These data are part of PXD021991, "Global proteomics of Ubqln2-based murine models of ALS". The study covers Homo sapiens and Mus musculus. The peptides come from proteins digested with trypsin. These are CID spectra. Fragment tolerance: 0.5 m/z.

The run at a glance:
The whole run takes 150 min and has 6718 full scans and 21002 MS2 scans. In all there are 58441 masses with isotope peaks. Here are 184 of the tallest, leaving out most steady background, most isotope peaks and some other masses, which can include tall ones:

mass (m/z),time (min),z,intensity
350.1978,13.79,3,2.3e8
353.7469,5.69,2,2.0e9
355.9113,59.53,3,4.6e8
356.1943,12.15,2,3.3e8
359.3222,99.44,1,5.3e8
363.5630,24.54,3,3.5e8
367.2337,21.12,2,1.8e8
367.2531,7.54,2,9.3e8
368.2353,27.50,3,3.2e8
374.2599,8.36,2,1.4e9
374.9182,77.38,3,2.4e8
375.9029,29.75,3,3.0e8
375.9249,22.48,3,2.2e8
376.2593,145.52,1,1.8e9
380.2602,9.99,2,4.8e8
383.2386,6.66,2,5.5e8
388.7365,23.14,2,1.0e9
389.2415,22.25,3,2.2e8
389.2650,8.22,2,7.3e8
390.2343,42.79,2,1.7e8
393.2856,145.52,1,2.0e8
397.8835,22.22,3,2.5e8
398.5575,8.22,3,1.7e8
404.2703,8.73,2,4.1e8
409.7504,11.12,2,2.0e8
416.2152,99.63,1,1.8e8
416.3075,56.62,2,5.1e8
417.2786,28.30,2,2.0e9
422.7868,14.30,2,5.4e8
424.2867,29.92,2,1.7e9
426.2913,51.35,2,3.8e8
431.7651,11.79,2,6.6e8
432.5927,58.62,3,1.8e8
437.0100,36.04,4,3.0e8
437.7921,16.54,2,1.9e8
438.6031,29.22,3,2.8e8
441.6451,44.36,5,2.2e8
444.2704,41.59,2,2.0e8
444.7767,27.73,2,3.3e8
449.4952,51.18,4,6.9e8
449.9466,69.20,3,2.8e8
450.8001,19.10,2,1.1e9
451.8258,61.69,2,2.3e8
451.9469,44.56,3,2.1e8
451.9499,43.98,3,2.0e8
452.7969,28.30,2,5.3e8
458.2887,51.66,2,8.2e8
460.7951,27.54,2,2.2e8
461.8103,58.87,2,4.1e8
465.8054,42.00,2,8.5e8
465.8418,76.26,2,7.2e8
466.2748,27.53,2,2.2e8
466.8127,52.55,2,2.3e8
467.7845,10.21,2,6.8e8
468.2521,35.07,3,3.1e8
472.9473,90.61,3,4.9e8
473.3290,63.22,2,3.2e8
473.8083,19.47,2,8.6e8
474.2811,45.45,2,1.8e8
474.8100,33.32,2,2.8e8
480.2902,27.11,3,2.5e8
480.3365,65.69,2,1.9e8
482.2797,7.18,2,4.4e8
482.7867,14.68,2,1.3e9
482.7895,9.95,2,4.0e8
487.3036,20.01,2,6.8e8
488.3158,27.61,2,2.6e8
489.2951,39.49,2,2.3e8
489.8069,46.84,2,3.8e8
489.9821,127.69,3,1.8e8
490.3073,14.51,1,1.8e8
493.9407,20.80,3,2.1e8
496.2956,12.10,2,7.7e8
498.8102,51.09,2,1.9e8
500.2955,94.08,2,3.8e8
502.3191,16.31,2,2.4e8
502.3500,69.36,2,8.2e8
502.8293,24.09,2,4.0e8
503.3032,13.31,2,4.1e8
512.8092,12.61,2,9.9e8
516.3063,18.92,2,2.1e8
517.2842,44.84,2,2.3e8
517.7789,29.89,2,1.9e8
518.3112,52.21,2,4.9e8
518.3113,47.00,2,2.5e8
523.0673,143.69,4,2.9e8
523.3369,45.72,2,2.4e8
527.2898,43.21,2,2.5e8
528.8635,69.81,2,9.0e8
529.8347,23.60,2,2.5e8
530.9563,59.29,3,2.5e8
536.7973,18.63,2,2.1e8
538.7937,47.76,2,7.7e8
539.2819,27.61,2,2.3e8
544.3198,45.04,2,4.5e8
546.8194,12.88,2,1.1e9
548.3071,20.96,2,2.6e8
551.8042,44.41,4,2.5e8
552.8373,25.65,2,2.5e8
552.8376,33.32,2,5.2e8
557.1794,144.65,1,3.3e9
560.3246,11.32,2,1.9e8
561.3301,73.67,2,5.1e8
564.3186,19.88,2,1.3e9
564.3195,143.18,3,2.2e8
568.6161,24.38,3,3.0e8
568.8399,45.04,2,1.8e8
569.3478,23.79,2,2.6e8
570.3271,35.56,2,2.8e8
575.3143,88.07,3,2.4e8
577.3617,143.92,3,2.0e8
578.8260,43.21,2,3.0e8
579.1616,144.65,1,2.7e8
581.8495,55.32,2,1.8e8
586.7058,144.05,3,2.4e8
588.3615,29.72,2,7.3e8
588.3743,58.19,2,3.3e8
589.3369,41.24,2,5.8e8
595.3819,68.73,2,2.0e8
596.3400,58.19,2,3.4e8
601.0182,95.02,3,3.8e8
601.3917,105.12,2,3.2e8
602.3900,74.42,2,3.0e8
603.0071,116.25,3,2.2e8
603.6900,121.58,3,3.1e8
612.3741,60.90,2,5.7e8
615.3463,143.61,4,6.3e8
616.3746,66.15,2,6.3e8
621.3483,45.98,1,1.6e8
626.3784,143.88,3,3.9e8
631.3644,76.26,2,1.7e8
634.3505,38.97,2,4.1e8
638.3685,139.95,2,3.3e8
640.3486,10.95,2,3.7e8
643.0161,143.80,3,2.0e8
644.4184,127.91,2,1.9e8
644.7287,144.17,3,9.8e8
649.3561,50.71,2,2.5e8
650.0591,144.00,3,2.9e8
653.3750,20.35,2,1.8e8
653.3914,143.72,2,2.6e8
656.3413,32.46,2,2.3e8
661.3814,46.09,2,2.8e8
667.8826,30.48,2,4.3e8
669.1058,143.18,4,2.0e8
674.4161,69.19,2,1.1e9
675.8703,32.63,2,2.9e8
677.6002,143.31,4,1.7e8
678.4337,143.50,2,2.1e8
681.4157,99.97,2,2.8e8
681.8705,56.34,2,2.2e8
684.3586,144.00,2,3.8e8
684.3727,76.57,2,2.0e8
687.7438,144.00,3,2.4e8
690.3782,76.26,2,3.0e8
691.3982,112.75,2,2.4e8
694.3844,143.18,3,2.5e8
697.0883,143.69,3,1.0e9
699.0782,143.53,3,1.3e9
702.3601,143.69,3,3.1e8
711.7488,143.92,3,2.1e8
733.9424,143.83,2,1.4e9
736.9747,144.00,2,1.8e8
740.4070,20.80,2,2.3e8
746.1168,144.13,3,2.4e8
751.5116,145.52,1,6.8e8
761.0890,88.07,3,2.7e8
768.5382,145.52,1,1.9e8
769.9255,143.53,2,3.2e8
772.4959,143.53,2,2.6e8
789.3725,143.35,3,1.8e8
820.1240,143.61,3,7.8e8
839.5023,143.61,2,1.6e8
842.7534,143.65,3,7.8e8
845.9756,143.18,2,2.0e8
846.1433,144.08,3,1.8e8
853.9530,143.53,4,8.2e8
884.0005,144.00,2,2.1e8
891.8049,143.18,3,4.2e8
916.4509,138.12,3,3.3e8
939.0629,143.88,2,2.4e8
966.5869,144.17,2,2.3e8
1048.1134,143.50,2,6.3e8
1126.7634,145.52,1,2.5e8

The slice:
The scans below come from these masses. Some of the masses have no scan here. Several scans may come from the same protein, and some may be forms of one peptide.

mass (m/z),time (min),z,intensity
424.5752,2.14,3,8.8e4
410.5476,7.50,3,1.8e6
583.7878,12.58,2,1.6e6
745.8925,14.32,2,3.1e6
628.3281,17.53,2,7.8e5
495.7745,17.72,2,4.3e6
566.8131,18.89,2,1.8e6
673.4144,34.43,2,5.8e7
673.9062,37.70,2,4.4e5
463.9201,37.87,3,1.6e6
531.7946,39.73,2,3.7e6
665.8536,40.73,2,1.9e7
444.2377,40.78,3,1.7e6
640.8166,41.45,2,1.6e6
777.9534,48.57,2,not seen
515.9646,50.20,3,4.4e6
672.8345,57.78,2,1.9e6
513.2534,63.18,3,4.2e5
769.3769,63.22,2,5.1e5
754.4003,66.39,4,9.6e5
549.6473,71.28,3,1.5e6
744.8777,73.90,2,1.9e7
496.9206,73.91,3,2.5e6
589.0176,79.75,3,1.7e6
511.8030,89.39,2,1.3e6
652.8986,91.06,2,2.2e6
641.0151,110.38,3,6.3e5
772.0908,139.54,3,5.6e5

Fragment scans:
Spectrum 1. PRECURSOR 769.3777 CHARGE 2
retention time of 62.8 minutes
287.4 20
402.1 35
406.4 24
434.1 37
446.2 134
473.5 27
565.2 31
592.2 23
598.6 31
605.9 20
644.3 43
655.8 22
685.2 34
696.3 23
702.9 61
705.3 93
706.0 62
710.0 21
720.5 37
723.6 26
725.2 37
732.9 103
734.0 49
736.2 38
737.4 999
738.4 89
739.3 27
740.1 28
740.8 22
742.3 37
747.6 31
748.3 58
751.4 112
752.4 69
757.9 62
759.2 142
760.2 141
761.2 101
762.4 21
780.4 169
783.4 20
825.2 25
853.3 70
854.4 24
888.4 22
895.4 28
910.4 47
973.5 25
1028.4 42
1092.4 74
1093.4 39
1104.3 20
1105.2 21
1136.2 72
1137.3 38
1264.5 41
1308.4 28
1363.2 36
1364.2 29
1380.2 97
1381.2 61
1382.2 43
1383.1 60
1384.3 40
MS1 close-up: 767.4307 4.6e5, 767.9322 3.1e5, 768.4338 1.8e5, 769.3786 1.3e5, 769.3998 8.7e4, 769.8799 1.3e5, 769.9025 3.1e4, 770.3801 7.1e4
Ions assigned:
y3+: 402.1
y6+: 685.2
y8+: 973.5
y9+: 1104.3
b2+: 434.1
b3+: 565.2
b4+: 725.2
b5+: 853.3
b6+: 910.4
b9+: 1264.5
b5+ 13C: 854.4
Possible peptides:
  [TMT6plex]-GFMC[Carbamidomethyl]QGPEQVR (0.90)
Protein: Leucine-rich repeat transmembrane protein FLRT2 (Flrt2, Q8BLU0)

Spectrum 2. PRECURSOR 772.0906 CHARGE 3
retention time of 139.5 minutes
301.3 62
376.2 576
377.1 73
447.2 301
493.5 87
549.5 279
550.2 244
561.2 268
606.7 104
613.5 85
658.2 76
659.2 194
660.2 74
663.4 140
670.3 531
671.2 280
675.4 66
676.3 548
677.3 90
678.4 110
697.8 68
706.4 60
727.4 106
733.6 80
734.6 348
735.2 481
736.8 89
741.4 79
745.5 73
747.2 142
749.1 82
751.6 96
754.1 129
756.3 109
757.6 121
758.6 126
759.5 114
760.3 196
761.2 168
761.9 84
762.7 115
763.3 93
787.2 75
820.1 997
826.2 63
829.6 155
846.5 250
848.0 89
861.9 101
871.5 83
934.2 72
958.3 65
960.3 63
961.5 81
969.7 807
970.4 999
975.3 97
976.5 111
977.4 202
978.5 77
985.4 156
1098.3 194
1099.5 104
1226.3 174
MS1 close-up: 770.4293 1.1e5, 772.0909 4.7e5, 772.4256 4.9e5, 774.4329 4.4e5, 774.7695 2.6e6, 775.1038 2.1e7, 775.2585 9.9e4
Ions assigned:
y1+: 376.2
y2+: 447.2
y3+: 561.2
y4+: 676.3
y6+: 846.5
b1+: 301.3
b5+: 727.4
b7+: 985.4
b8++: 550.2
b10++: 670.3
b11++: 735.2
b13++: 820.1
b16++: 970.4
y4-H2O+: 658.2
y1+ 13C: 377.1
y4+ 13C: 677.3
Possible peptides:
  [TMT6plex]-APELSEEIQLEAVDNAK[TMT6plex] (0.99)
Protein: Chromosome alignment-maintaining phosphoprotein 1 (Champ1, Q8K327)

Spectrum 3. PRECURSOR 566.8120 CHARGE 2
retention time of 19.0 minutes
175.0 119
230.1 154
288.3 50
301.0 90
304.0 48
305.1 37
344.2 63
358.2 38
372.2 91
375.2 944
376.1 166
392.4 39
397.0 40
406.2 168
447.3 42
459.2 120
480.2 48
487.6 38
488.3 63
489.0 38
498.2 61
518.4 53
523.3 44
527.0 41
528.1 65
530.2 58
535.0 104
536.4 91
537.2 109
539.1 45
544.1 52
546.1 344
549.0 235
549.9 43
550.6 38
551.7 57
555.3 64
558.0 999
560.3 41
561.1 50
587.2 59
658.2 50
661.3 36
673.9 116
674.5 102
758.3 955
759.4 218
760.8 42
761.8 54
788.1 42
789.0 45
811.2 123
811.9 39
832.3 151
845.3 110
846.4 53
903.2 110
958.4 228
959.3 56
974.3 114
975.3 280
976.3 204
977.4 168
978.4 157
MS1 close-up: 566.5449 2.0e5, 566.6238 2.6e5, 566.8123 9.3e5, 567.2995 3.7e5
Ions assigned:
y1+: 175.0
y2+: 288.3
y3+: 375.2
y5+: 587.2
y8+: 832.3
b1+: 301.0
b2+: 372.2
b3+: 459.2
b4+: 546.1
b6+: 758.3
b7+: 845.3
b8+: 958.4
y3-NH3+: 358.2
a2+: 344.2
precursor-H2O++: 558.0
y3+ 13C: 376.1
b6+ 13C: 759.4
b7+ 13C: 846.4
b8+ 13C: 959.3
Possible peptides:
  [TMT6plex]-AASSPDSLR (0.99)
Protein: Plexin-A3 (Plxna3, P70208)

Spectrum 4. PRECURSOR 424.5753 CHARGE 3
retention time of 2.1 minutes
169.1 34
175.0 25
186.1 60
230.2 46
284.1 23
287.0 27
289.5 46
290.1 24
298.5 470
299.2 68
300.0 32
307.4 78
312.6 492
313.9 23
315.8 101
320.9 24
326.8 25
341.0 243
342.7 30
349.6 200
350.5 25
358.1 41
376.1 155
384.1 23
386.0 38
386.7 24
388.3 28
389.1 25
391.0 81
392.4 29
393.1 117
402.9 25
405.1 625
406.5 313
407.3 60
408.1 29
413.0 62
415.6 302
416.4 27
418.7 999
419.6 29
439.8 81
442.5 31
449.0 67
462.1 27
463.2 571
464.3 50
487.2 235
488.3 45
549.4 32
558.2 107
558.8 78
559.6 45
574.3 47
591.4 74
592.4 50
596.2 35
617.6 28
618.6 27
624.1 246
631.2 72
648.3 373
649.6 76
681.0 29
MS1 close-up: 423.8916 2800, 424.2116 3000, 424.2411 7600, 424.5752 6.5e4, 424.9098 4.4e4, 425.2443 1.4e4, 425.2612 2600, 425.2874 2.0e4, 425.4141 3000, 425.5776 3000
Ions assigned:
y1+: 376.1
y2+: 463.2
y3+: 591.4
y4+: 648.3
y5++: 393.1
b2+: 487.2
b3+: 624.1
b3++: 312.6
b4++: 341.0
b5++: 405.1
y4-H2O++: 315.8
b6-H2O++: 439.8
precursor-H2O+++: 418.7
y2+ 13C: 464.3
b2+ 13C: 488.3
Possible peptides:
  [TMT6plex]-QEHGQSK[TMT6plex] (0.98)
Protein: Purine-rich element-binding protein gamma (Purg, Q8R4E6)

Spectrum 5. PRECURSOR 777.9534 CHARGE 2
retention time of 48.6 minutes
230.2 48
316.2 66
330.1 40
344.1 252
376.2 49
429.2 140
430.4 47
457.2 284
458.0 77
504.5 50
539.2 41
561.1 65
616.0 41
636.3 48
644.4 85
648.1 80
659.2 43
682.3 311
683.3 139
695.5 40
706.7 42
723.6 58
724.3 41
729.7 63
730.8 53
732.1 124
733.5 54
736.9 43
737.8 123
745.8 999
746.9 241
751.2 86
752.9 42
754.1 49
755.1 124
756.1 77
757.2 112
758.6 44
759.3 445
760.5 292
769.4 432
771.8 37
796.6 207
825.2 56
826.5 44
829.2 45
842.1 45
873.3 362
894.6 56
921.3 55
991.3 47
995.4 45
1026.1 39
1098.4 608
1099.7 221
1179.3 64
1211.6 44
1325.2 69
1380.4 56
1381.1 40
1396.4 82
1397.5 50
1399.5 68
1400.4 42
Ions assigned:
y1+: 376.2
y3+: 561.1
y4+: 648.1
y6+: 873.3
y8+: 1098.4
y9+: 1211.6
b1+: 344.1
b2+: 457.2
b4+: 682.3
y5-NH3+: 759.3
a1+: 316.2
a2+: 429.2
b4+ 13C: 683.3
Possible peptides:
  [TMT6plex]-NLPQPQSGQK[TMT6plex] (0.98)
Protein: Plexin-A3 (Plxna3, P70208)

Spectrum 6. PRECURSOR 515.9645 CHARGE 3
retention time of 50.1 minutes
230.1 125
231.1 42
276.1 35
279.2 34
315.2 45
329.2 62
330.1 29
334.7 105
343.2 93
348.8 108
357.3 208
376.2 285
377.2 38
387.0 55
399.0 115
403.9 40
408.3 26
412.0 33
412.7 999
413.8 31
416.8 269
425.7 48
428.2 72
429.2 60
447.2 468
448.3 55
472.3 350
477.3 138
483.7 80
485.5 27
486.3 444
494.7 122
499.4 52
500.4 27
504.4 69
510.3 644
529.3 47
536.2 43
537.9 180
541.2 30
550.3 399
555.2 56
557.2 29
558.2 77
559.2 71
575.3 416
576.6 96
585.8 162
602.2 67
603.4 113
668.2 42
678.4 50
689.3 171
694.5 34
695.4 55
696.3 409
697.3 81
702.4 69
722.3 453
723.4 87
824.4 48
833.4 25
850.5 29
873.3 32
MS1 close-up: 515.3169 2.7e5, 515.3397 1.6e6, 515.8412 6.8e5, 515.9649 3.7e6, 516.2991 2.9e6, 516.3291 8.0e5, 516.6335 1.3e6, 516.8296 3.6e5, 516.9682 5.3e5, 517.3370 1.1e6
Ions assigned:
y1+: 376.2
y2+: 447.2
y3+: 575.3
y4+: 722.3
y5+: 850.5
y5++: 425.7
y6++: 494.7
y7++: 537.9
y8++: 602.2
b1+: 343.2
b2+: 472.3
b4+: 696.3
b4++: 348.8
b5+: 824.4
b5++: 412.7
b6++: 486.3
b7++: 550.3
b8++: 585.8
b6-H2O++: 477.3
a1+: 315.2
precursor-H2O+++: 510.3
y1+ 13C: 377.2
y2+ 13C: 448.3
b4+ 13C: 697.3
y4+ 13C: 723.4
Possible peptides:
  [TMT6plex]-IESHQFQAK[TMT6plex] (0.99)
Protein: F-actin-capping protein subunit alpha-2 (Capza2, P47754)

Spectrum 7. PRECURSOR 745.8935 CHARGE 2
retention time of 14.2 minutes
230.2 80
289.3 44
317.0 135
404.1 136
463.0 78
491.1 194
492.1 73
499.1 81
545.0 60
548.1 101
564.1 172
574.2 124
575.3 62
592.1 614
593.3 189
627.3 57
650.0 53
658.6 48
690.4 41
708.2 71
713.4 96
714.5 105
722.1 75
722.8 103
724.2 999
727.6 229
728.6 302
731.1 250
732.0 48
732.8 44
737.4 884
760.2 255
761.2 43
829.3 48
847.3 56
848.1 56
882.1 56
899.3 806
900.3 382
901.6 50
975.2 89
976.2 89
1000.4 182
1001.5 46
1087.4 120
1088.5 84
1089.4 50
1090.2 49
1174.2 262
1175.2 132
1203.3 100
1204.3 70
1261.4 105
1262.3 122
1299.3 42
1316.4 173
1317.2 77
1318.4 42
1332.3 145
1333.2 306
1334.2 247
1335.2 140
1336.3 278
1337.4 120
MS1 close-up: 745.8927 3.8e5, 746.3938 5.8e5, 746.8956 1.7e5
Ions assigned:
y8+: 899.3
y9+: 1000.4
y10+: 1087.4
b1+: 317.0
b2+: 404.1
b3+: 491.1
b4+: 592.1
b6+: 760.2
b7+: 847.3
b8+: 975.2
b9+: 1089.4
b10+: 1203.3
b11+: 1316.4
y4-NH3+: 499.1
y5-NH3+: 627.3
b4-H2O+: 574.2
b7-H2O+: 829.3
a3+: 463.0
a4+: 564.1
b3+ 13C: 492.1
b4-H2O+ 13C: 575.3
b4+ 13C: 593.3
b6+ 13C: 761.2
y8+ 13C: 900.3
y9+ 13C: 1001.5
y10+ 13C: 1088.5
b10+ 13C: 1204.3
b11+ 13C: 1317.2
Possible peptides:
  [TMT6plex]-SSSTPASQNNLR (0.99)
Protein: ADP-ribosylation factor-like protein 2-binding protein (Arl2bp, Q9D385)

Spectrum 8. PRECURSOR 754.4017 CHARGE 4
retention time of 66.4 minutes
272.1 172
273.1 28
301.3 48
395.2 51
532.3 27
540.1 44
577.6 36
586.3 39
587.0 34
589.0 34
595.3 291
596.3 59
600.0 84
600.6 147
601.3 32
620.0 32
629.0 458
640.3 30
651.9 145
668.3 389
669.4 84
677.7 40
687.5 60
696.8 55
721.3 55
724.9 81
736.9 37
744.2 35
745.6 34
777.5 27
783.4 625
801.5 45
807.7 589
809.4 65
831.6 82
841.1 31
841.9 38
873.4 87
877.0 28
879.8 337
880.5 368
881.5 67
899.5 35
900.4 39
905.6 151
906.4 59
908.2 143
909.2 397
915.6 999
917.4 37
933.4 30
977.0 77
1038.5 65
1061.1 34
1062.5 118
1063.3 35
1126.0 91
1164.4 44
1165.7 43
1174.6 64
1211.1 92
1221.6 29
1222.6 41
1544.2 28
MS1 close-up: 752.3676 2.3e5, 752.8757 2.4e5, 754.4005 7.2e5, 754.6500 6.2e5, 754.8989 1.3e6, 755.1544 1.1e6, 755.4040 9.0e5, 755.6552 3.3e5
Ions assigned:
y2+: 272.1
y5+: 595.3
y16++: 831.6
y17++: 879.8
y18++: 908.2
y19++: 977.0
y19+++: 651.9
y22++: 1126.0
y26+++: 873.4
b1+: 301.3
b4+: 540.1
b5+: 668.3
b8+: 933.4
b9+: 1062.5
b11++: 629.0
b23++: 1211.1
b23+++: 807.7
a5+: 640.3
y18-H2O+++ or b10++: 600.0
y15++ or y23+++: 783.4
y27+++ or a8+: 905.6
b8-H2O+ or b26+++: 915.6
y5+ 13C: 596.3
b5+ 13C: 669.4
b9+ 13C: 1063.3
Possible peptides:
  [TMT6plex]-APAAQPPAEHGPPPPRPAPGPAEPPEPR (0.99)
Protein: Regulating synaptic membrane exocytosis 1 (Rims1, F6VBV0)

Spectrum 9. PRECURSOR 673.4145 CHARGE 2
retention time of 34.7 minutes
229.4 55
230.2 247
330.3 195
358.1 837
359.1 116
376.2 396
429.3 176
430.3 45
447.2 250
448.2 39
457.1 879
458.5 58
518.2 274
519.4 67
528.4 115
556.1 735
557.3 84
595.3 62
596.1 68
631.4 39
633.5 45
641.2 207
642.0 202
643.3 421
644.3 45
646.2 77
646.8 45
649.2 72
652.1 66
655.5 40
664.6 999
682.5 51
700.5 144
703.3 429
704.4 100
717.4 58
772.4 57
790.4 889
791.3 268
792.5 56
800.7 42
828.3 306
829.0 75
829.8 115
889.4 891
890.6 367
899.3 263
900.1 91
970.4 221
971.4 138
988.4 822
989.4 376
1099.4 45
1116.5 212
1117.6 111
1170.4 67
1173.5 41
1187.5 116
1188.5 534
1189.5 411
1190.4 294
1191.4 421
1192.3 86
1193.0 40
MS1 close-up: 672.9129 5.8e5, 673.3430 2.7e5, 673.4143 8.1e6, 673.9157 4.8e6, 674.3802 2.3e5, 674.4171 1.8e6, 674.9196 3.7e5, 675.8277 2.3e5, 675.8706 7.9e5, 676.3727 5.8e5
Ions assigned:
y1+: 376.2
y2+: 447.2
y3+: 518.2
y4+: 646.2
y5+: 703.3
y6+: 790.4
y7+: 889.4
y8+: 988.4
b1+: 358.1
b2+: 457.1
b3+: 556.1
b4+: 643.3
b6+: 828.3
b7+: 899.3
b8+: 970.4
y6-H2O+: 772.4
a2+ or y2-H2O+: 429.3
precursor-H2O++: 664.6
b1+ 13C: 359.1
y2+ 13C: 448.2
y3+ 13C: 519.4
b3+ 13C: 557.3
b4+ 13C: 644.3
y5+ 13C: 704.4
y6+ 13C: 791.3
y7+ 13C: 890.6
b7+ 13C: 900.1
y8+ 13C: 989.4
Possible peptides:
  [TMT6plex]-QVVSGQAAK[TMT6plex] (0.99)
Protein: Microtubule-associated protein 6 (Map6, Q7TSJ2)

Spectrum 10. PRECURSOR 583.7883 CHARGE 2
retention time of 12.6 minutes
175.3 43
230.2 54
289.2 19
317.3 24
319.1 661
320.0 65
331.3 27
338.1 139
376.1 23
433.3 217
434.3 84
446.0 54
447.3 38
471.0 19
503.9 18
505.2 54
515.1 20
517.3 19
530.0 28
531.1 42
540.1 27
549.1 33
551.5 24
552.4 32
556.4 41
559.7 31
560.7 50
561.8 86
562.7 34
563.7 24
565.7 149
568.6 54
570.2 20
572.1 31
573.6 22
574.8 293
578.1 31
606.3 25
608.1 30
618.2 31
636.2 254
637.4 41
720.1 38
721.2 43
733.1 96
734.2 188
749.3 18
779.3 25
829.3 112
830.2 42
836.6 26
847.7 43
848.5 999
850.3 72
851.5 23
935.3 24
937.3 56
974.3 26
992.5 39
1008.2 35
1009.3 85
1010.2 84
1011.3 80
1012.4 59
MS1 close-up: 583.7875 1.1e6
Ions assigned:
y1+: 175.3
y3+: 319.1
y5+: 531.1
y8+: 850.3
b1+: 317.3
b3+: 505.2
b4+: 636.2
b5+: 733.1
b6+: 848.5
b7+: 935.3
b8+: 992.5
b8-H2O+: 974.3
a1+: 289.2
precursor-H2O++: 574.8
b4+ 13C: 637.4
Possible peptides:
  [TMT6plex]-STSMPDSGR (0.99)
Protein: Cyclin-dependent kinase 16 (Cdk16, Q04735)

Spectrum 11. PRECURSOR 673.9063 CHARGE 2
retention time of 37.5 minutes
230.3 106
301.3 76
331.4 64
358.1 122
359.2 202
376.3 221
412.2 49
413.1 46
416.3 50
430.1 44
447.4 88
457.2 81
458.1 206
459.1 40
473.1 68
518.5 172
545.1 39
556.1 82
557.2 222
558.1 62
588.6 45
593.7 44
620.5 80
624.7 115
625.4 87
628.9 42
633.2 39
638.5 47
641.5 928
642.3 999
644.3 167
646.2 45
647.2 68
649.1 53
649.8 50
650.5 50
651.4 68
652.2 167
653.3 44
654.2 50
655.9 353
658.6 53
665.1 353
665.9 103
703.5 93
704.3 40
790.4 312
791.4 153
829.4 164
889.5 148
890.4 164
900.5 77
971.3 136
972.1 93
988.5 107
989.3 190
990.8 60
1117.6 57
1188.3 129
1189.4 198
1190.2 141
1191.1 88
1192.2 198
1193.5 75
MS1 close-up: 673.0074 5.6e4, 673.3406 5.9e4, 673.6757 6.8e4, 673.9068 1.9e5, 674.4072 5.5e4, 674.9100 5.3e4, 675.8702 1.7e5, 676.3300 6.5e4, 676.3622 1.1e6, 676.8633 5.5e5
Compared with scan 9, the neutral mass is about 0.98 Da heavier. Shared peaks include scan 9's y1+, y2+, y3+, y4+, y5+, y6+, y7+ and y8+.
Ions assigned:
y1+: 376.3
y2+: 447.4
y3+: 518.5
y4+: 646.2
y5+: 703.5
y6+: 790.4
y7+: 889.5
y8+: 988.5
b1+: 359.2
b2+: 458.1
b3+: 557.2
b4+: 644.3
b6+: 829.4
b7+: 900.5
b8+: 971.3
y1-H2O+: 358.1
precursor-H2O++: 665.1
b2+ 13C: 459.1
b3+ 13C: 558.1
y5+ 13C: 704.3
y6+ 13C: 791.4
b8+ 13C: 972.1
Possible peptides:
  [TMT6plex]-Q[Deamidated]VVSGQAAK[TMT6plex] (0.98)
Protein: Microtubule-associated protein 6 (Map6, Q7TSJ2)

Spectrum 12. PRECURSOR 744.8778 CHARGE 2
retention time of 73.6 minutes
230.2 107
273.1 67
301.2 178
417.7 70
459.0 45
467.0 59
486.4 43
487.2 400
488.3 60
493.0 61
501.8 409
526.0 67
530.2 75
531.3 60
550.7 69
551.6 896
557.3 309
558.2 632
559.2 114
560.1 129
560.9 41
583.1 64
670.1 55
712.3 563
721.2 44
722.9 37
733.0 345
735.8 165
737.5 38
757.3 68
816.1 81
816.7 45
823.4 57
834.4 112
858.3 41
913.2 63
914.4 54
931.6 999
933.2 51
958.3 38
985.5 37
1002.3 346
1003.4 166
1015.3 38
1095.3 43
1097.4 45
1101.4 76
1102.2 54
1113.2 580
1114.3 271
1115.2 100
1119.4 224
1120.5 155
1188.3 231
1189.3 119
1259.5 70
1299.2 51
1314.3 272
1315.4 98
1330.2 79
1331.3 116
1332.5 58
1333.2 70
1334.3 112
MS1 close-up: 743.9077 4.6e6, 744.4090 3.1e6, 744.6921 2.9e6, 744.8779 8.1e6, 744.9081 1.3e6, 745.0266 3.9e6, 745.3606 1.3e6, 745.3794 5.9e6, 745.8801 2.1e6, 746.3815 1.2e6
Ions assigned:
y8+: 834.4
y8++: 417.7
y9+: 931.6
y10+: 1002.3
y10++: 501.8
y11+: 1188.3
b1+: 301.2
b2+: 487.2
b3+: 558.2
b6+: 823.4
b11+: 1314.3
y9-H2O+: 913.2
a3+: 530.2
precursor-H2O++: 735.8
b2+ 13C: 488.3
b3+ 13C: 559.2
y10+ 13C: 1003.4
y11+ 13C: 1189.3
b11+ 13C: 1315.4
Possible peptides:
  [TMT6plex]-AWAPPASSMADR (0.99)
Protein: Synaptopodin (Synpo, Q8CC35)

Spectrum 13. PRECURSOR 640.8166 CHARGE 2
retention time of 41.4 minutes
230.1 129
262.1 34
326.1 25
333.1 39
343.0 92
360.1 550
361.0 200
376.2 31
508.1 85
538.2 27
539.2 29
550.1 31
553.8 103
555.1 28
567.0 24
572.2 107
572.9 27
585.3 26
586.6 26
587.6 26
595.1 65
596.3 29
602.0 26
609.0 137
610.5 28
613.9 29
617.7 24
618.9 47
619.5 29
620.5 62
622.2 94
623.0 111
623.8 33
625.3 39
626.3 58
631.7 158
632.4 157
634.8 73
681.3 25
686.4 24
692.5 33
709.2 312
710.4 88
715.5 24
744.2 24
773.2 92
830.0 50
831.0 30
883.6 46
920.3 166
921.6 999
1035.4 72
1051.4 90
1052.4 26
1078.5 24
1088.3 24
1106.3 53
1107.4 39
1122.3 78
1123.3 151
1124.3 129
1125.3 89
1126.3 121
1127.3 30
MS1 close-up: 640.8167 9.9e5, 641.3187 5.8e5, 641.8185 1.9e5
Ions assigned:
y3+: 360.1
y5+: 572.2
y7+: 773.2
y8+: 920.3
b2+: 508.1
b3+: 595.1
b4+: 709.2
b7+: 1035.4
b8+: 1106.3
y3-NH3+: 343.0
y5-NH3+: 555.1
b8-H2O+: 1088.3
a1+: 333.1
precursor-H2O++: 631.7
b3+ 13C: 596.3
b4+ 13C: 710.4
b8+ 13C: 1107.4
Possible peptides:
  [TMT6plex]-MFSNPDNAR (0.99)
Protein: a variant or close relative of Electrogenic sodium bicarbonate cotransporter 1 (Slc4a4, O88343)

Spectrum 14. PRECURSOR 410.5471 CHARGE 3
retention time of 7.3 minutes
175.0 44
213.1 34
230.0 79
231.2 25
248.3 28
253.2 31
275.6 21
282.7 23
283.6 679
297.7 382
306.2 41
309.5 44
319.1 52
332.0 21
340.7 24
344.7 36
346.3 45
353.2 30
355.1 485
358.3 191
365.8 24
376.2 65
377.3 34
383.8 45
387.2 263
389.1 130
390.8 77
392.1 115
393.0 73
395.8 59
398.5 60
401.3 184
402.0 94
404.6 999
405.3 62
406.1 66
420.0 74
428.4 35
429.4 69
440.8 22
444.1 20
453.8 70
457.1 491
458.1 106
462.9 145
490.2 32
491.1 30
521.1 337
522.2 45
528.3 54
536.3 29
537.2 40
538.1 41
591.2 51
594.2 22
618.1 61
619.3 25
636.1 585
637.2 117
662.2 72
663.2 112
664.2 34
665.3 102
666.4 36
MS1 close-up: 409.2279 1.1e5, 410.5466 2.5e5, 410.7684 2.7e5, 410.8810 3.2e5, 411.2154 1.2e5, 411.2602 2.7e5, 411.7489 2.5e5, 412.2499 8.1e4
Ions assigned:
y1+: 175.0
y3+: 420.0
y4+: 521.1
y5+: 636.1
y6++: 387.2
b2+: 457.1
b3+: 594.2
b3++: 297.7
b4++: 355.1
b6++: 462.9
y3-H2O+: 402.0
precursor-H2O+++: 404.6
b2+ 13C: 458.1
y4+ 13C: 522.2
y5+ 13C: 637.2
Possible peptides:
  [TMT6plex]-QVHDTNMR (0.99)
Protein: Synaptic vesicle glycoprotein 2A (Sv2a, Q9JIS5) (or a close relative)

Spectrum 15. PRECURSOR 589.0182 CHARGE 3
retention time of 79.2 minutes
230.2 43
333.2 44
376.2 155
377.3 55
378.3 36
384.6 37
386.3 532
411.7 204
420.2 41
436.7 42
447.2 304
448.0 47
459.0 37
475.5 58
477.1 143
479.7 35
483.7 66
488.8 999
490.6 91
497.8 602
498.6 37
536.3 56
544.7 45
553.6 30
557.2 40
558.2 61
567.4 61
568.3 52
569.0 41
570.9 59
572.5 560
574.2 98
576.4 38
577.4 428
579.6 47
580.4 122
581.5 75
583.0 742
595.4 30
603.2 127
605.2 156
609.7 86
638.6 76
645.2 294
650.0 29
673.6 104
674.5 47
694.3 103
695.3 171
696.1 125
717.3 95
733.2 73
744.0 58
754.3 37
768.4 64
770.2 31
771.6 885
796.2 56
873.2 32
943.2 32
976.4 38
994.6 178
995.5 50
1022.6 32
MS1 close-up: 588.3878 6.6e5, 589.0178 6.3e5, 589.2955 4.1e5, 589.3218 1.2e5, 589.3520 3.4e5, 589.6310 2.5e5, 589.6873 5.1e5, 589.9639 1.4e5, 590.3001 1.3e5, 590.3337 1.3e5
Ions assigned:
y1+: 376.2
y3+: 603.2
y5+: 771.6
y5++: 386.3
y6++: 436.7
y8++: 536.3
b3+: 595.4
b4+: 694.3
b5++: 411.7
b6++: 447.2
b7+: 994.6
b7++: 497.8
b11++: 695.3
b7-H2O++: 488.8
precursor-H2O+++: 583.0
y1+ 13C: 377.3
b7+ 13C: 995.5
Possible peptides:
  [TMT6plex]-DHLVQATPANLK[TMT6plex] (0.99)
Protein: Inter-alpha-trypsin inhibitor heavy chain H3 (Itih3, Q61704)

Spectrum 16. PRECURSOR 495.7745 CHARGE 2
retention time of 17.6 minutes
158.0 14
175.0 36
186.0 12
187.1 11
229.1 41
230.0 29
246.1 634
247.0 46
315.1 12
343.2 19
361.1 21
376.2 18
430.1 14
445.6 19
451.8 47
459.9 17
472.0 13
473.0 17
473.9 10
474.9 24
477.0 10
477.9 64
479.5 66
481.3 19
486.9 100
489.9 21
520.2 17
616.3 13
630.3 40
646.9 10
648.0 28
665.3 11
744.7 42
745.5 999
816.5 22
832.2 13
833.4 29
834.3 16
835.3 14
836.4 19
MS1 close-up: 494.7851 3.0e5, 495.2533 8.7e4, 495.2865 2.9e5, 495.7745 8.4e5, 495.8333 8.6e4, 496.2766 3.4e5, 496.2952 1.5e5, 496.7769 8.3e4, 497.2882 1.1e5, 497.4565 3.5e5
Ions assigned:
y1+: 175.0
y2+: 246.1
y3+: 361.1
b4+: 630.3
b5+: 745.5
b6+: 816.5
y2-NH3+: 229.1
precursor-H2O++: 486.9
Possible peptides:
  [TMT6plex]-ISAEDAR (0.98)
Protein: Cyclin-dependent kinase 16 (Cdk16, Q04735)

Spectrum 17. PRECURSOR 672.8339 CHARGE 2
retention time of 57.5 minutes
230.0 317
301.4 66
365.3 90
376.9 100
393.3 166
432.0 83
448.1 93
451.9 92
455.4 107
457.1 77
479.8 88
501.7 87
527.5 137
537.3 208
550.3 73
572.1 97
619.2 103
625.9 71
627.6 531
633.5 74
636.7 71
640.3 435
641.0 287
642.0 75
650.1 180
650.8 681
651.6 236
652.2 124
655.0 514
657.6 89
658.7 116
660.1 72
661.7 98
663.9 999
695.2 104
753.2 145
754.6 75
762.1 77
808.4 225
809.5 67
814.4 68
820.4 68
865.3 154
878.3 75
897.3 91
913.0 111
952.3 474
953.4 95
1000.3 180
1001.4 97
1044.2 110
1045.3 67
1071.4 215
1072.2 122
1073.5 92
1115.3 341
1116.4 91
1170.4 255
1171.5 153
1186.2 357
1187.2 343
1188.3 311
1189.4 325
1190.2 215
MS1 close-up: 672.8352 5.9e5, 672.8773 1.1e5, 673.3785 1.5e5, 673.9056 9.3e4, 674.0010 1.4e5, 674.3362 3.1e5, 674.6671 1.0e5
Ions assigned:
y4+: 432.0
y7+: 865.3
y8+: 952.3
b1+: 393.3
b3+: 640.3
b4+: 753.2
b6+: 1000.3
b7+: 1071.4
b8+: 1170.4
a1+: 365.3
precursor-H2O++: 663.9
y8+ 13C: 953.4
b6+ 13C: 1001.4
b8+ 13C: 1171.5
Possible peptides:
  [TMT6plex]-YSC[Carbamidomethyl]LC[Carbamidomethyl]SAVR (0.99)
Protein: E3 ubiquitin-protein ligase TRIM32 (Trim32, Q8CH72)

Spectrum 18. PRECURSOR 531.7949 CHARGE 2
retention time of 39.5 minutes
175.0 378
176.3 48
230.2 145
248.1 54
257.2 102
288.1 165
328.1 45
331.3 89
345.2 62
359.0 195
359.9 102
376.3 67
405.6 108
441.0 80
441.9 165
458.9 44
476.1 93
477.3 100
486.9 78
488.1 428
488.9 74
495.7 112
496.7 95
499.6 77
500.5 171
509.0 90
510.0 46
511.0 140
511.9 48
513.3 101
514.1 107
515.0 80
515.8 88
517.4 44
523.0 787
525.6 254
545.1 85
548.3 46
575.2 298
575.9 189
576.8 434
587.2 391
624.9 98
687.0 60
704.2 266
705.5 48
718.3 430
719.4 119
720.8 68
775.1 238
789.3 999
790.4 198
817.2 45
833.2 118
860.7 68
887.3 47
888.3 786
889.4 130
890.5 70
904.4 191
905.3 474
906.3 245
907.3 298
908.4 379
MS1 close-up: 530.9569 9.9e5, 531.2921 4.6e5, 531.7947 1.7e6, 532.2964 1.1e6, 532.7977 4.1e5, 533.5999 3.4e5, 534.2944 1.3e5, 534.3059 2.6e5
Ions assigned:
y1+: 175.0
y3+: 345.2
y4+: 476.1
y5+: 575.2
y5++: 288.1
y6+: 704.2
b1+: 359.0
b2+: 488.1
b3+: 587.2
b4+: 718.3
b5+: 789.3
b6+: 888.3
y3-NH3+: 328.1
precursor-H2O++: 523.0
b2+ 13C: 488.9
b4+ 13C: 719.4
b5+ 13C: 790.4
b6+ 13C: 889.4
Possible peptides:
  [TMT6plex]-EEVMAVR (0.98)
Protein: EVI5-like protein (EVI5L, Q96CN4, Homo sapiens) (or a close relative)

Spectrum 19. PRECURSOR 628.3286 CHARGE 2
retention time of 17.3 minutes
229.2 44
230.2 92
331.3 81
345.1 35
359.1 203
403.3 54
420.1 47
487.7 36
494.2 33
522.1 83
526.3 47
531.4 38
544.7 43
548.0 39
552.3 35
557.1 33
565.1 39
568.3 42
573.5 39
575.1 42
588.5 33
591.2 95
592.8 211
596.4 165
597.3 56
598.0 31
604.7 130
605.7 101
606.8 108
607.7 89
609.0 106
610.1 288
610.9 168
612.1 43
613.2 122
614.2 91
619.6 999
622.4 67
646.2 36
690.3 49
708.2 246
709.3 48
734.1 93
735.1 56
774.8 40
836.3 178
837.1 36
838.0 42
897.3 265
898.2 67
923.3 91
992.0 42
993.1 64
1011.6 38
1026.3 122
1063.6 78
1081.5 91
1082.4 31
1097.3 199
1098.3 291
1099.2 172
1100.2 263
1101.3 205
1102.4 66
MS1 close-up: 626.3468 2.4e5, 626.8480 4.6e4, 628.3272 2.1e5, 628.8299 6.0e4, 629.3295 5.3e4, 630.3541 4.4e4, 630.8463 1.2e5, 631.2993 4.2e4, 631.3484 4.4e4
Ions assigned:
y4+: 420.1
y7+: 734.1
y8+: 897.3
b1+: 359.1
b2+: 522.1
b4+: 708.2
b5+: 836.3
b6+: 923.3
b8+: 1081.5
b3-H2O+: 591.2
b4-H2O+: 690.3
a2+: 494.2
precursor-H2O++: 619.6
b4+ 13C: 709.3
y7+ 13C: 735.1
b5+ 13C: 837.1
y8+ 13C: 898.2
b8+ 13C: 1082.4
Possible peptides:
  [TMT6plex]-EYSVQSSAR (0.99)
Protein: Rho GTPase-activating protein 6 (Arhgap6, O54834)

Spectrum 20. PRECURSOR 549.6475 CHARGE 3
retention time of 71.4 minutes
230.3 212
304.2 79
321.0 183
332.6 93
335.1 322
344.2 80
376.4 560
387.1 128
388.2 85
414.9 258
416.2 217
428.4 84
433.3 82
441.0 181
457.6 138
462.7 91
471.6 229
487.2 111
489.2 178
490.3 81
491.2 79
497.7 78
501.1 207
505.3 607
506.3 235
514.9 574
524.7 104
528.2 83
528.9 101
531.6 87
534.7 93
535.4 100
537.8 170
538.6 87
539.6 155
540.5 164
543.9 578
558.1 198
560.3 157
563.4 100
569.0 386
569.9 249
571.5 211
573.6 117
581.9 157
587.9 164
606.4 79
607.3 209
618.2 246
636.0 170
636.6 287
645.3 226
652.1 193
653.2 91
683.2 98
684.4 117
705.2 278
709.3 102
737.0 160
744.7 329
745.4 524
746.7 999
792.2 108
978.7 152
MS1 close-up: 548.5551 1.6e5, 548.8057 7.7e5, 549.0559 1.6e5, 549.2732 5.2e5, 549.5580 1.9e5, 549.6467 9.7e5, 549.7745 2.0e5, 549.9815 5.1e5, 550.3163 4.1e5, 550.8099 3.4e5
Ions assigned:
y1+: 376.4
y2+: 505.3
y3+: 618.2
y4+: 705.2
y5+: 792.2
b4++: 335.1
b5++: 428.4
b6++: 471.6
b7++: 514.9
b9++: 636.6
y2-H2O+: 487.2
y4-H2O++: 344.2
precursor-H2O+++: 543.9
y2+ 13C: 506.3
Possible peptides:
  [TMT6plex]-RPGEWSSLEK[TMT6plex] (0.99)
Protein: Ubiquitin carboxyl-terminal hydrolase 24 (Usp24, B1AY13)

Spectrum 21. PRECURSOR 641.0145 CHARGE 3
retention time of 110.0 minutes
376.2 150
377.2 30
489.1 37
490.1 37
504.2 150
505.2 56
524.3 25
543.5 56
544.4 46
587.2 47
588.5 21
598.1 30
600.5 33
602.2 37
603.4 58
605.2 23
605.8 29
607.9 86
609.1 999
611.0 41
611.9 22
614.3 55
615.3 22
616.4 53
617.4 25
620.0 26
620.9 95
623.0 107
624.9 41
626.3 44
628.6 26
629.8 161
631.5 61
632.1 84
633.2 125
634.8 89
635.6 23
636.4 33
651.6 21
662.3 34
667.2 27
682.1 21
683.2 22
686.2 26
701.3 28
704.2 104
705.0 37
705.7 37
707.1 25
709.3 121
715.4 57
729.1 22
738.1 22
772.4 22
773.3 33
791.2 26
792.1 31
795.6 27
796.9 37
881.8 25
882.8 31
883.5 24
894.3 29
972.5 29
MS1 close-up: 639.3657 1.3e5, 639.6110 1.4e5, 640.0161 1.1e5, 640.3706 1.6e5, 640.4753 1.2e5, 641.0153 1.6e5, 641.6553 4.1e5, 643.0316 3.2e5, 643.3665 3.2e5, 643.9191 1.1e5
Ions assigned:
y1+: 376.2
y2+: 504.2
y3+: 633.2
y4+: 704.2
b3+: 602.2
b6+: 972.5
b8++: 609.1
b10++: 709.3
precursor-H2O+++: 634.8
y1+ 13C: 377.2
y2+ 13C: 505.2
Possible peptides:
  [TMT6plex]-MIQIQENMAEQK[TMT6plex] (0.99)
Protein: PHD finger protein 14 (Phf14, Q9D4H9)

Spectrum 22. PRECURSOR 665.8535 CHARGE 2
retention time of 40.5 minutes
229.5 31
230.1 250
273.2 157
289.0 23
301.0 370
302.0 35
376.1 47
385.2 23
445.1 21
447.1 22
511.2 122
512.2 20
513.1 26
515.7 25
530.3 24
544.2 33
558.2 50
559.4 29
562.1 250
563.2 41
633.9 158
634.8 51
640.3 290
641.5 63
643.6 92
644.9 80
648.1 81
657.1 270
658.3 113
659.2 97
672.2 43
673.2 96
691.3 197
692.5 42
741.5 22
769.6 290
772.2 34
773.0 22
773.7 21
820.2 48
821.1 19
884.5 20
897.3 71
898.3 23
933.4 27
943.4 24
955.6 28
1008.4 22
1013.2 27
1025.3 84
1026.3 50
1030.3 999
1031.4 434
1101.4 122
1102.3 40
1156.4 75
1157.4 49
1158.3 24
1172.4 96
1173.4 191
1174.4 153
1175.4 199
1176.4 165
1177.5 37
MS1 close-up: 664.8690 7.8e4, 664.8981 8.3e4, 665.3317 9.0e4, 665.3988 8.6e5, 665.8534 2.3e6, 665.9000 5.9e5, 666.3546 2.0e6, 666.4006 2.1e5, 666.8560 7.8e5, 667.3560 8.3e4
Ions assigned:
y4+: 562.1
y5+: 691.3
y6+: 820.2
y7+: 933.4
y8+: 1030.3
y8++: 515.7
b1+: 301.0
b3+: 511.2
b4+: 640.3
b6+: 897.3
b7+: 1025.3
b8+: 1156.4
y2-NH3+: 289.0
y4-H2O+: 544.2
y5-H2O+: 673.2
b7-NH3+: 1008.4
a1+: 273.2
precursor-H2O++: 657.1
b3+ 13C: 512.2
y4+ 13C: 563.2
b4+ 13C: 641.5
y5+ 13C: 692.5
y6+ 13C: 821.1
b6+ 13C: 898.3
b7+ 13C: 1026.3
y8+ 13C: 1031.4
b8+ 13C: 1157.4
Possible peptides:
  [TMT6plex]-APLEEQQMR (0.99)
Protein: Regulating synaptic membrane exocytosis 1 (Rims1, F6VBV0)

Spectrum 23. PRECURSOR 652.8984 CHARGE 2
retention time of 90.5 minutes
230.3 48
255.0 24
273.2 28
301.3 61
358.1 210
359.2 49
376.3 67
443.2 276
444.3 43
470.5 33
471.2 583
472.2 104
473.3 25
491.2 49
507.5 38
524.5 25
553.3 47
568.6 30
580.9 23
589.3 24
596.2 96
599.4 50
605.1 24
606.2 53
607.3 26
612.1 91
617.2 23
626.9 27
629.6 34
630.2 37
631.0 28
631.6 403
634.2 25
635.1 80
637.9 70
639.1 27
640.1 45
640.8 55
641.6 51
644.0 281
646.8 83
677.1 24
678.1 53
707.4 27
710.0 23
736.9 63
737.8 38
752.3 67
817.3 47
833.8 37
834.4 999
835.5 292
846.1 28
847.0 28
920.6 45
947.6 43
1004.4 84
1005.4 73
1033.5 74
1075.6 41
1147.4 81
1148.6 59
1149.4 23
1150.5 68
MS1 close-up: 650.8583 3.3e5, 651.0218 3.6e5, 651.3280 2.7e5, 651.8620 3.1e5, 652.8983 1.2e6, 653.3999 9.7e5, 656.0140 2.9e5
Ions assigned:
y5+: 553.3
y8+: 834.4
y10+: 1004.4
b2+: 358.1
b3+: 471.2
b6+: 752.3
b9+: 1033.5
y2-NH3+: 255.0
y8-NH3+: 817.3
a3+: 443.2
precursor-H2O++: 644.0
b2+ 13C: 359.2
b3+ 13C: 472.2
y8+ 13C: 835.5
Possible peptides:
  [TMT6plex]-AGLPPSPALPR (0.80)
  [TMT6plex]-GALPPSPALPR (0.20)
Protein: Synaptopodin (Synpo, Q8CC35), if the peptide is right

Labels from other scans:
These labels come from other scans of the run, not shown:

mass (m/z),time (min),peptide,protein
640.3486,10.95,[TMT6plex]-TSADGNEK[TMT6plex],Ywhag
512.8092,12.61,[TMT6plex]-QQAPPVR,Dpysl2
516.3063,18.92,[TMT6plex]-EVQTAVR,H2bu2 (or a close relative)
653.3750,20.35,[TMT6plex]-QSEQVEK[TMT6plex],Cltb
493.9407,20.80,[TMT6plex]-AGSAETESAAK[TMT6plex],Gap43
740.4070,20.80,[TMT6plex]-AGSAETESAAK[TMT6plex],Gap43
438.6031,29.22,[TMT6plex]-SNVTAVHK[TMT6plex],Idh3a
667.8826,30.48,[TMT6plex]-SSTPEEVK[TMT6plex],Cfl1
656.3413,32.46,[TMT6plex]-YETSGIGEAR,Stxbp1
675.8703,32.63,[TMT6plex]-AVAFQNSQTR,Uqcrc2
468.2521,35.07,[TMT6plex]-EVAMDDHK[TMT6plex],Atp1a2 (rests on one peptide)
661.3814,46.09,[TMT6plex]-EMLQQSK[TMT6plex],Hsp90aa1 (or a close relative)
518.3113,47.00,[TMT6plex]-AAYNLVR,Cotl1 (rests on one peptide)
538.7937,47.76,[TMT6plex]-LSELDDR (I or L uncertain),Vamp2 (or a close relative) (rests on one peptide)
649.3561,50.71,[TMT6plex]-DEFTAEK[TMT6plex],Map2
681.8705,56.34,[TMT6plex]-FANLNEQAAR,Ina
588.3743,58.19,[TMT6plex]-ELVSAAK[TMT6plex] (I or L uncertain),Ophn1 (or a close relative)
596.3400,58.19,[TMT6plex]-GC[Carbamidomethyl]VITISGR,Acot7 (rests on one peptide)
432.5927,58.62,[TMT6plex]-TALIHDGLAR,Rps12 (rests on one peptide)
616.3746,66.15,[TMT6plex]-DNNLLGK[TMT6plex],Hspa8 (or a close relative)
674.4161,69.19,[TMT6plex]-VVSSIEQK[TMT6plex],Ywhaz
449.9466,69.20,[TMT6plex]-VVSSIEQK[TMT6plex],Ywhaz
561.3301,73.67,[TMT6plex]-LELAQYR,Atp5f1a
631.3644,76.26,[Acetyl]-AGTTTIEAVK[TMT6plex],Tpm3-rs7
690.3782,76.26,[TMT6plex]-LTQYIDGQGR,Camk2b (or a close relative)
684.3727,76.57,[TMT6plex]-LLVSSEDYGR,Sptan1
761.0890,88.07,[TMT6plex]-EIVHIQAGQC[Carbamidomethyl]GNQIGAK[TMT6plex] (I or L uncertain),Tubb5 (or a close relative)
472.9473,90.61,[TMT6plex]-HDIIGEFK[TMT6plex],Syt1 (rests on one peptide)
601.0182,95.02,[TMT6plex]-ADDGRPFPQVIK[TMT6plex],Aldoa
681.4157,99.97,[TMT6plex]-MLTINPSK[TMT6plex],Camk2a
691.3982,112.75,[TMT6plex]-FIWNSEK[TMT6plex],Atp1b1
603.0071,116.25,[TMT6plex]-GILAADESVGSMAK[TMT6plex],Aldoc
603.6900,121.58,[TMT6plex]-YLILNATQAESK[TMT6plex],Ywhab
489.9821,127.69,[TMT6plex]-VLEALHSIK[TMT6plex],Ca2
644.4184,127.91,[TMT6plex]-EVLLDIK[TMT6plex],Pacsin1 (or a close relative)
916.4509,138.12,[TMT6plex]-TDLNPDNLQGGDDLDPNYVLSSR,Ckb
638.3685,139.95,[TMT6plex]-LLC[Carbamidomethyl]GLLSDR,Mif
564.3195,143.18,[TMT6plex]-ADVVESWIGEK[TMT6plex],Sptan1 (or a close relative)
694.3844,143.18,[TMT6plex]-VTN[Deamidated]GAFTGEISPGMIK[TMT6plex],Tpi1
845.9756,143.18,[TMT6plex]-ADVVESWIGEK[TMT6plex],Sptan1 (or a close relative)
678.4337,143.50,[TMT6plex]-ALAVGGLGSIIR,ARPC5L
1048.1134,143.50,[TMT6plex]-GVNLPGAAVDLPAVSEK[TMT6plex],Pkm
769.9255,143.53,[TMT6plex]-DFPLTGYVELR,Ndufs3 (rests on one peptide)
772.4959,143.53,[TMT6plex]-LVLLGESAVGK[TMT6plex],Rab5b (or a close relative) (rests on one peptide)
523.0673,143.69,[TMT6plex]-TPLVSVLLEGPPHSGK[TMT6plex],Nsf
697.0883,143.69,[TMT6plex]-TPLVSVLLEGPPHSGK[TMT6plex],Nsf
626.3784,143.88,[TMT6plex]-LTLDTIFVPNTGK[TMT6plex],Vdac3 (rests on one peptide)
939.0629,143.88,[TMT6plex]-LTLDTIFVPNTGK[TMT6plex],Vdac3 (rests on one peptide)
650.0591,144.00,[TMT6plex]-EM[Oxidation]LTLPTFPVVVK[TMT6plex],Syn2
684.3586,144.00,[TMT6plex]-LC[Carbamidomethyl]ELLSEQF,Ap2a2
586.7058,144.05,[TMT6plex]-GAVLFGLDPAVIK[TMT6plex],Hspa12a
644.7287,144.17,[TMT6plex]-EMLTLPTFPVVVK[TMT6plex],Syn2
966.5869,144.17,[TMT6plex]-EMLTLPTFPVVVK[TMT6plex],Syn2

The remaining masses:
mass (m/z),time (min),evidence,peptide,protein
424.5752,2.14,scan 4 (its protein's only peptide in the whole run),[TMT6plex]-QEHGQSK[TMT6plex],Purg (rests on one peptide)
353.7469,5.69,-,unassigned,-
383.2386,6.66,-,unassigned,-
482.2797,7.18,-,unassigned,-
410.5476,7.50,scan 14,[TMT6plex]-QVHDTNMR,Sv2a (or a close relative)
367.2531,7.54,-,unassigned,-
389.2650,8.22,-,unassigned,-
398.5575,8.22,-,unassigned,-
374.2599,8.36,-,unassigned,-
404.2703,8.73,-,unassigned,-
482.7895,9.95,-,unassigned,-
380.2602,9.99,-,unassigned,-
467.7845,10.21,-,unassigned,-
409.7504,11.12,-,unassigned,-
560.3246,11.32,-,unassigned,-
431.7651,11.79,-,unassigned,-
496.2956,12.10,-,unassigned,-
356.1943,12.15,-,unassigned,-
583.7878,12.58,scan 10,[TMT6plex]-STSMPDSGR,Cdk16
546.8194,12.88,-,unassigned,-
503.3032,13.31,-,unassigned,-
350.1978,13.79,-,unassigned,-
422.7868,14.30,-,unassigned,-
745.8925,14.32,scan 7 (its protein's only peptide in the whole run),[TMT6plex]-SSSTPASQNNLR,Arl2bp (rests on one peptide)
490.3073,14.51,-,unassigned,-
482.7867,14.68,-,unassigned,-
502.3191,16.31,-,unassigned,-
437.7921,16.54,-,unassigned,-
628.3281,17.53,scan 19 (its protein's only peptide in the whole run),[TMT6plex]-EYSVQSSAR,Arhgap6 (rests on one peptide)
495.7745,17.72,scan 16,[TMT6plex]-ISAEDAR,Cdk16
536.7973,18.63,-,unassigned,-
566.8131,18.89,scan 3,[TMT6plex]-AASSPDSLR,Plxna3
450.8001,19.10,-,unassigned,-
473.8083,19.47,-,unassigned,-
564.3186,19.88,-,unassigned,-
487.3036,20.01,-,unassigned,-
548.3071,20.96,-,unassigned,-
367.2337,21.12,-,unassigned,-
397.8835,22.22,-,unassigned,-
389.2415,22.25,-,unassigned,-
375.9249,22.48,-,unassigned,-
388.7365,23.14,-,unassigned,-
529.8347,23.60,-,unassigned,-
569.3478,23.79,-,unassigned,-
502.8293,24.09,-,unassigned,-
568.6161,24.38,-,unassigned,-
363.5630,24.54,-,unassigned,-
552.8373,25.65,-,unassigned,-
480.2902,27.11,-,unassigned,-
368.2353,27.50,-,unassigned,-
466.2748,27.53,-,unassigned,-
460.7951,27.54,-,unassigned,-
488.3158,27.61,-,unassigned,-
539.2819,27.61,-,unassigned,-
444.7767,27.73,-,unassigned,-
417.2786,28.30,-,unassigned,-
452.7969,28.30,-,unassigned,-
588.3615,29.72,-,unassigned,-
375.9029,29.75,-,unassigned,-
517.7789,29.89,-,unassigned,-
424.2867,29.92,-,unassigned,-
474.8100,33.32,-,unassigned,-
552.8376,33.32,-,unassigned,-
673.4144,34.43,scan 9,[TMT6plex]-QVVSGQAAK[TMT6plex],Map6
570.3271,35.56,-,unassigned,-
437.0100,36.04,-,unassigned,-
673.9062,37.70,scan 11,[TMT6plex]-Q[Deamidated]VVSGQAAK[TMT6plex],Map6
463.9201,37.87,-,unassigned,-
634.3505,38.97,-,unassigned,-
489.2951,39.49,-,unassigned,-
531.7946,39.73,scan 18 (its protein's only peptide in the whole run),[TMT6plex]-EEVMAVR,EVI5L (or a close relative) (rests on one peptide)
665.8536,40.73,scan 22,[TMT6plex]-APLEEQQMR,Rims1
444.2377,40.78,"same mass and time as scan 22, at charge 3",[TMT6plex]-APLEEQQMR,Rims1
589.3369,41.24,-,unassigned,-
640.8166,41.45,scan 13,[TMT6plex]-MFSNPDNAR,a variant or close relative of Slc4a4
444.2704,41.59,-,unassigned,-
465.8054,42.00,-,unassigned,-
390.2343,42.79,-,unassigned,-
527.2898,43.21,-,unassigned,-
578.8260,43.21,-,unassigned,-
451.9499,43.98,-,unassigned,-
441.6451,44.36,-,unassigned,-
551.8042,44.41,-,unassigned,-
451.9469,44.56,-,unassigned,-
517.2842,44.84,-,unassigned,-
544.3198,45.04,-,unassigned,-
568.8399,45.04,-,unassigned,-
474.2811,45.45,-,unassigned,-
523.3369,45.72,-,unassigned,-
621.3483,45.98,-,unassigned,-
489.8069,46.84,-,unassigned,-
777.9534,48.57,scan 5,[TMT6plex]-NLPQPQSGQK[TMT6plex],Plxna3
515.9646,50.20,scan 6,[TMT6plex]-IESHQFQAK[TMT6plex],Capza2
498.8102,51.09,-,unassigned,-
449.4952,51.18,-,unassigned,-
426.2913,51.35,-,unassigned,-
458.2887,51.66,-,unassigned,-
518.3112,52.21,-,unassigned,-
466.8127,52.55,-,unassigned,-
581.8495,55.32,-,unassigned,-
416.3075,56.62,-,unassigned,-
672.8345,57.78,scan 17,[TMT6plex]-YSC[Carbamidomethyl]LC[Carbamidomethyl]SAVR,Trim32
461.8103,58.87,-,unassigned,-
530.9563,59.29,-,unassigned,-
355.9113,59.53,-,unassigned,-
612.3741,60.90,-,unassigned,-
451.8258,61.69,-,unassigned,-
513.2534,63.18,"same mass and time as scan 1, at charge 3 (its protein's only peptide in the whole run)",[TMT6plex]-GFMC[Carbamidomethyl]QGPEQVR,Flrt2 (rests on one peptide)
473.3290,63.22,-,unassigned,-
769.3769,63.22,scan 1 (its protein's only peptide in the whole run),[TMT6plex]-GFMC[Carbamidomethyl]QGPEQVR,Flrt2 (rests on one peptide)
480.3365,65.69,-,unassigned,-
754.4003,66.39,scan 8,[TMT6plex]-APAAQPPAEHGPPPPRPAPGPAEPPEPR,Rims1
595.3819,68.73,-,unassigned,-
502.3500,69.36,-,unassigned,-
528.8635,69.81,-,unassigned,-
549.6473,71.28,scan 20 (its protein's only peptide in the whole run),[TMT6plex]-RPGEWSSLEK[TMT6plex],Usp24 (rests on one peptide)
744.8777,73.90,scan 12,[TMT6plex]-AWAPPASSMADR,Synpo
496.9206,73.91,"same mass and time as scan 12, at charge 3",[TMT6plex]-AWAPPASSMADR,Synpo
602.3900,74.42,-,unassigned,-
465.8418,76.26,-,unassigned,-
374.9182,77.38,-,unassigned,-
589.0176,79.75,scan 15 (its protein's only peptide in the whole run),[TMT6plex]-DHLVQATPANLK[TMT6plex],Itih3 (rests on one peptide)
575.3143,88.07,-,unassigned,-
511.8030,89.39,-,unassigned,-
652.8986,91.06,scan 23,[TMT6plex]-AGLPPSPALPR (uncertain),"Synpo, if the peptide is right"
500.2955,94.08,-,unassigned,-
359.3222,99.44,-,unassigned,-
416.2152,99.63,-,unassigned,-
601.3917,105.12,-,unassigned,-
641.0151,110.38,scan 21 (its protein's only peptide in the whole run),[TMT6plex]-MIQIQENMAEQK[TMT6plex],Phf14 (rests on one peptide)
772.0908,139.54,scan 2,[TMT6plex]-APELSEEIQLEAVDNAK[TMT6plex],Champ1
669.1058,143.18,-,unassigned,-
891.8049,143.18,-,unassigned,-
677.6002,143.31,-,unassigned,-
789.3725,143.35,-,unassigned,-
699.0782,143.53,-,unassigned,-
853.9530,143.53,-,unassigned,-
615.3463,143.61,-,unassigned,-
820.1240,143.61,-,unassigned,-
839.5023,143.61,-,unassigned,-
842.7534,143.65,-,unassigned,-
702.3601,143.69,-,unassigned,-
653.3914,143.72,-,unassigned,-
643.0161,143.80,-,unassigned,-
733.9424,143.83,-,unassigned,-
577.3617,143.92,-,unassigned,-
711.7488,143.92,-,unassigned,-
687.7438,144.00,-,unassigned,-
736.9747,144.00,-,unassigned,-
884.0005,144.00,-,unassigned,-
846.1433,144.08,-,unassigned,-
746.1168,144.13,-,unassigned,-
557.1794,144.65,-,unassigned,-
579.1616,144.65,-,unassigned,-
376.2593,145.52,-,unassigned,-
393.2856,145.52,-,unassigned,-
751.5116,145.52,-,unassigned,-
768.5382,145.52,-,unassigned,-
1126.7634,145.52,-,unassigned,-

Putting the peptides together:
- Scans 3 and 5: 2 peptides of Plexin-A3 (Plxna3, P70208). These scans cover residues 709-718 and 1605-1613 of its 1872 residues.
- Scans 8 and 22: 2 peptides of Regulating synaptic membrane exocytosis 1 (Rims1, F6VBV0). These scans cover residues 390-398 and 452-479 of its 1666 residues.
- Scans 10 and 16: 2 peptides of Cyclin-dependent kinase 16 (Cdk16, Q04735). These scans cover residues 435-441 and 478-486 of its 496 residues.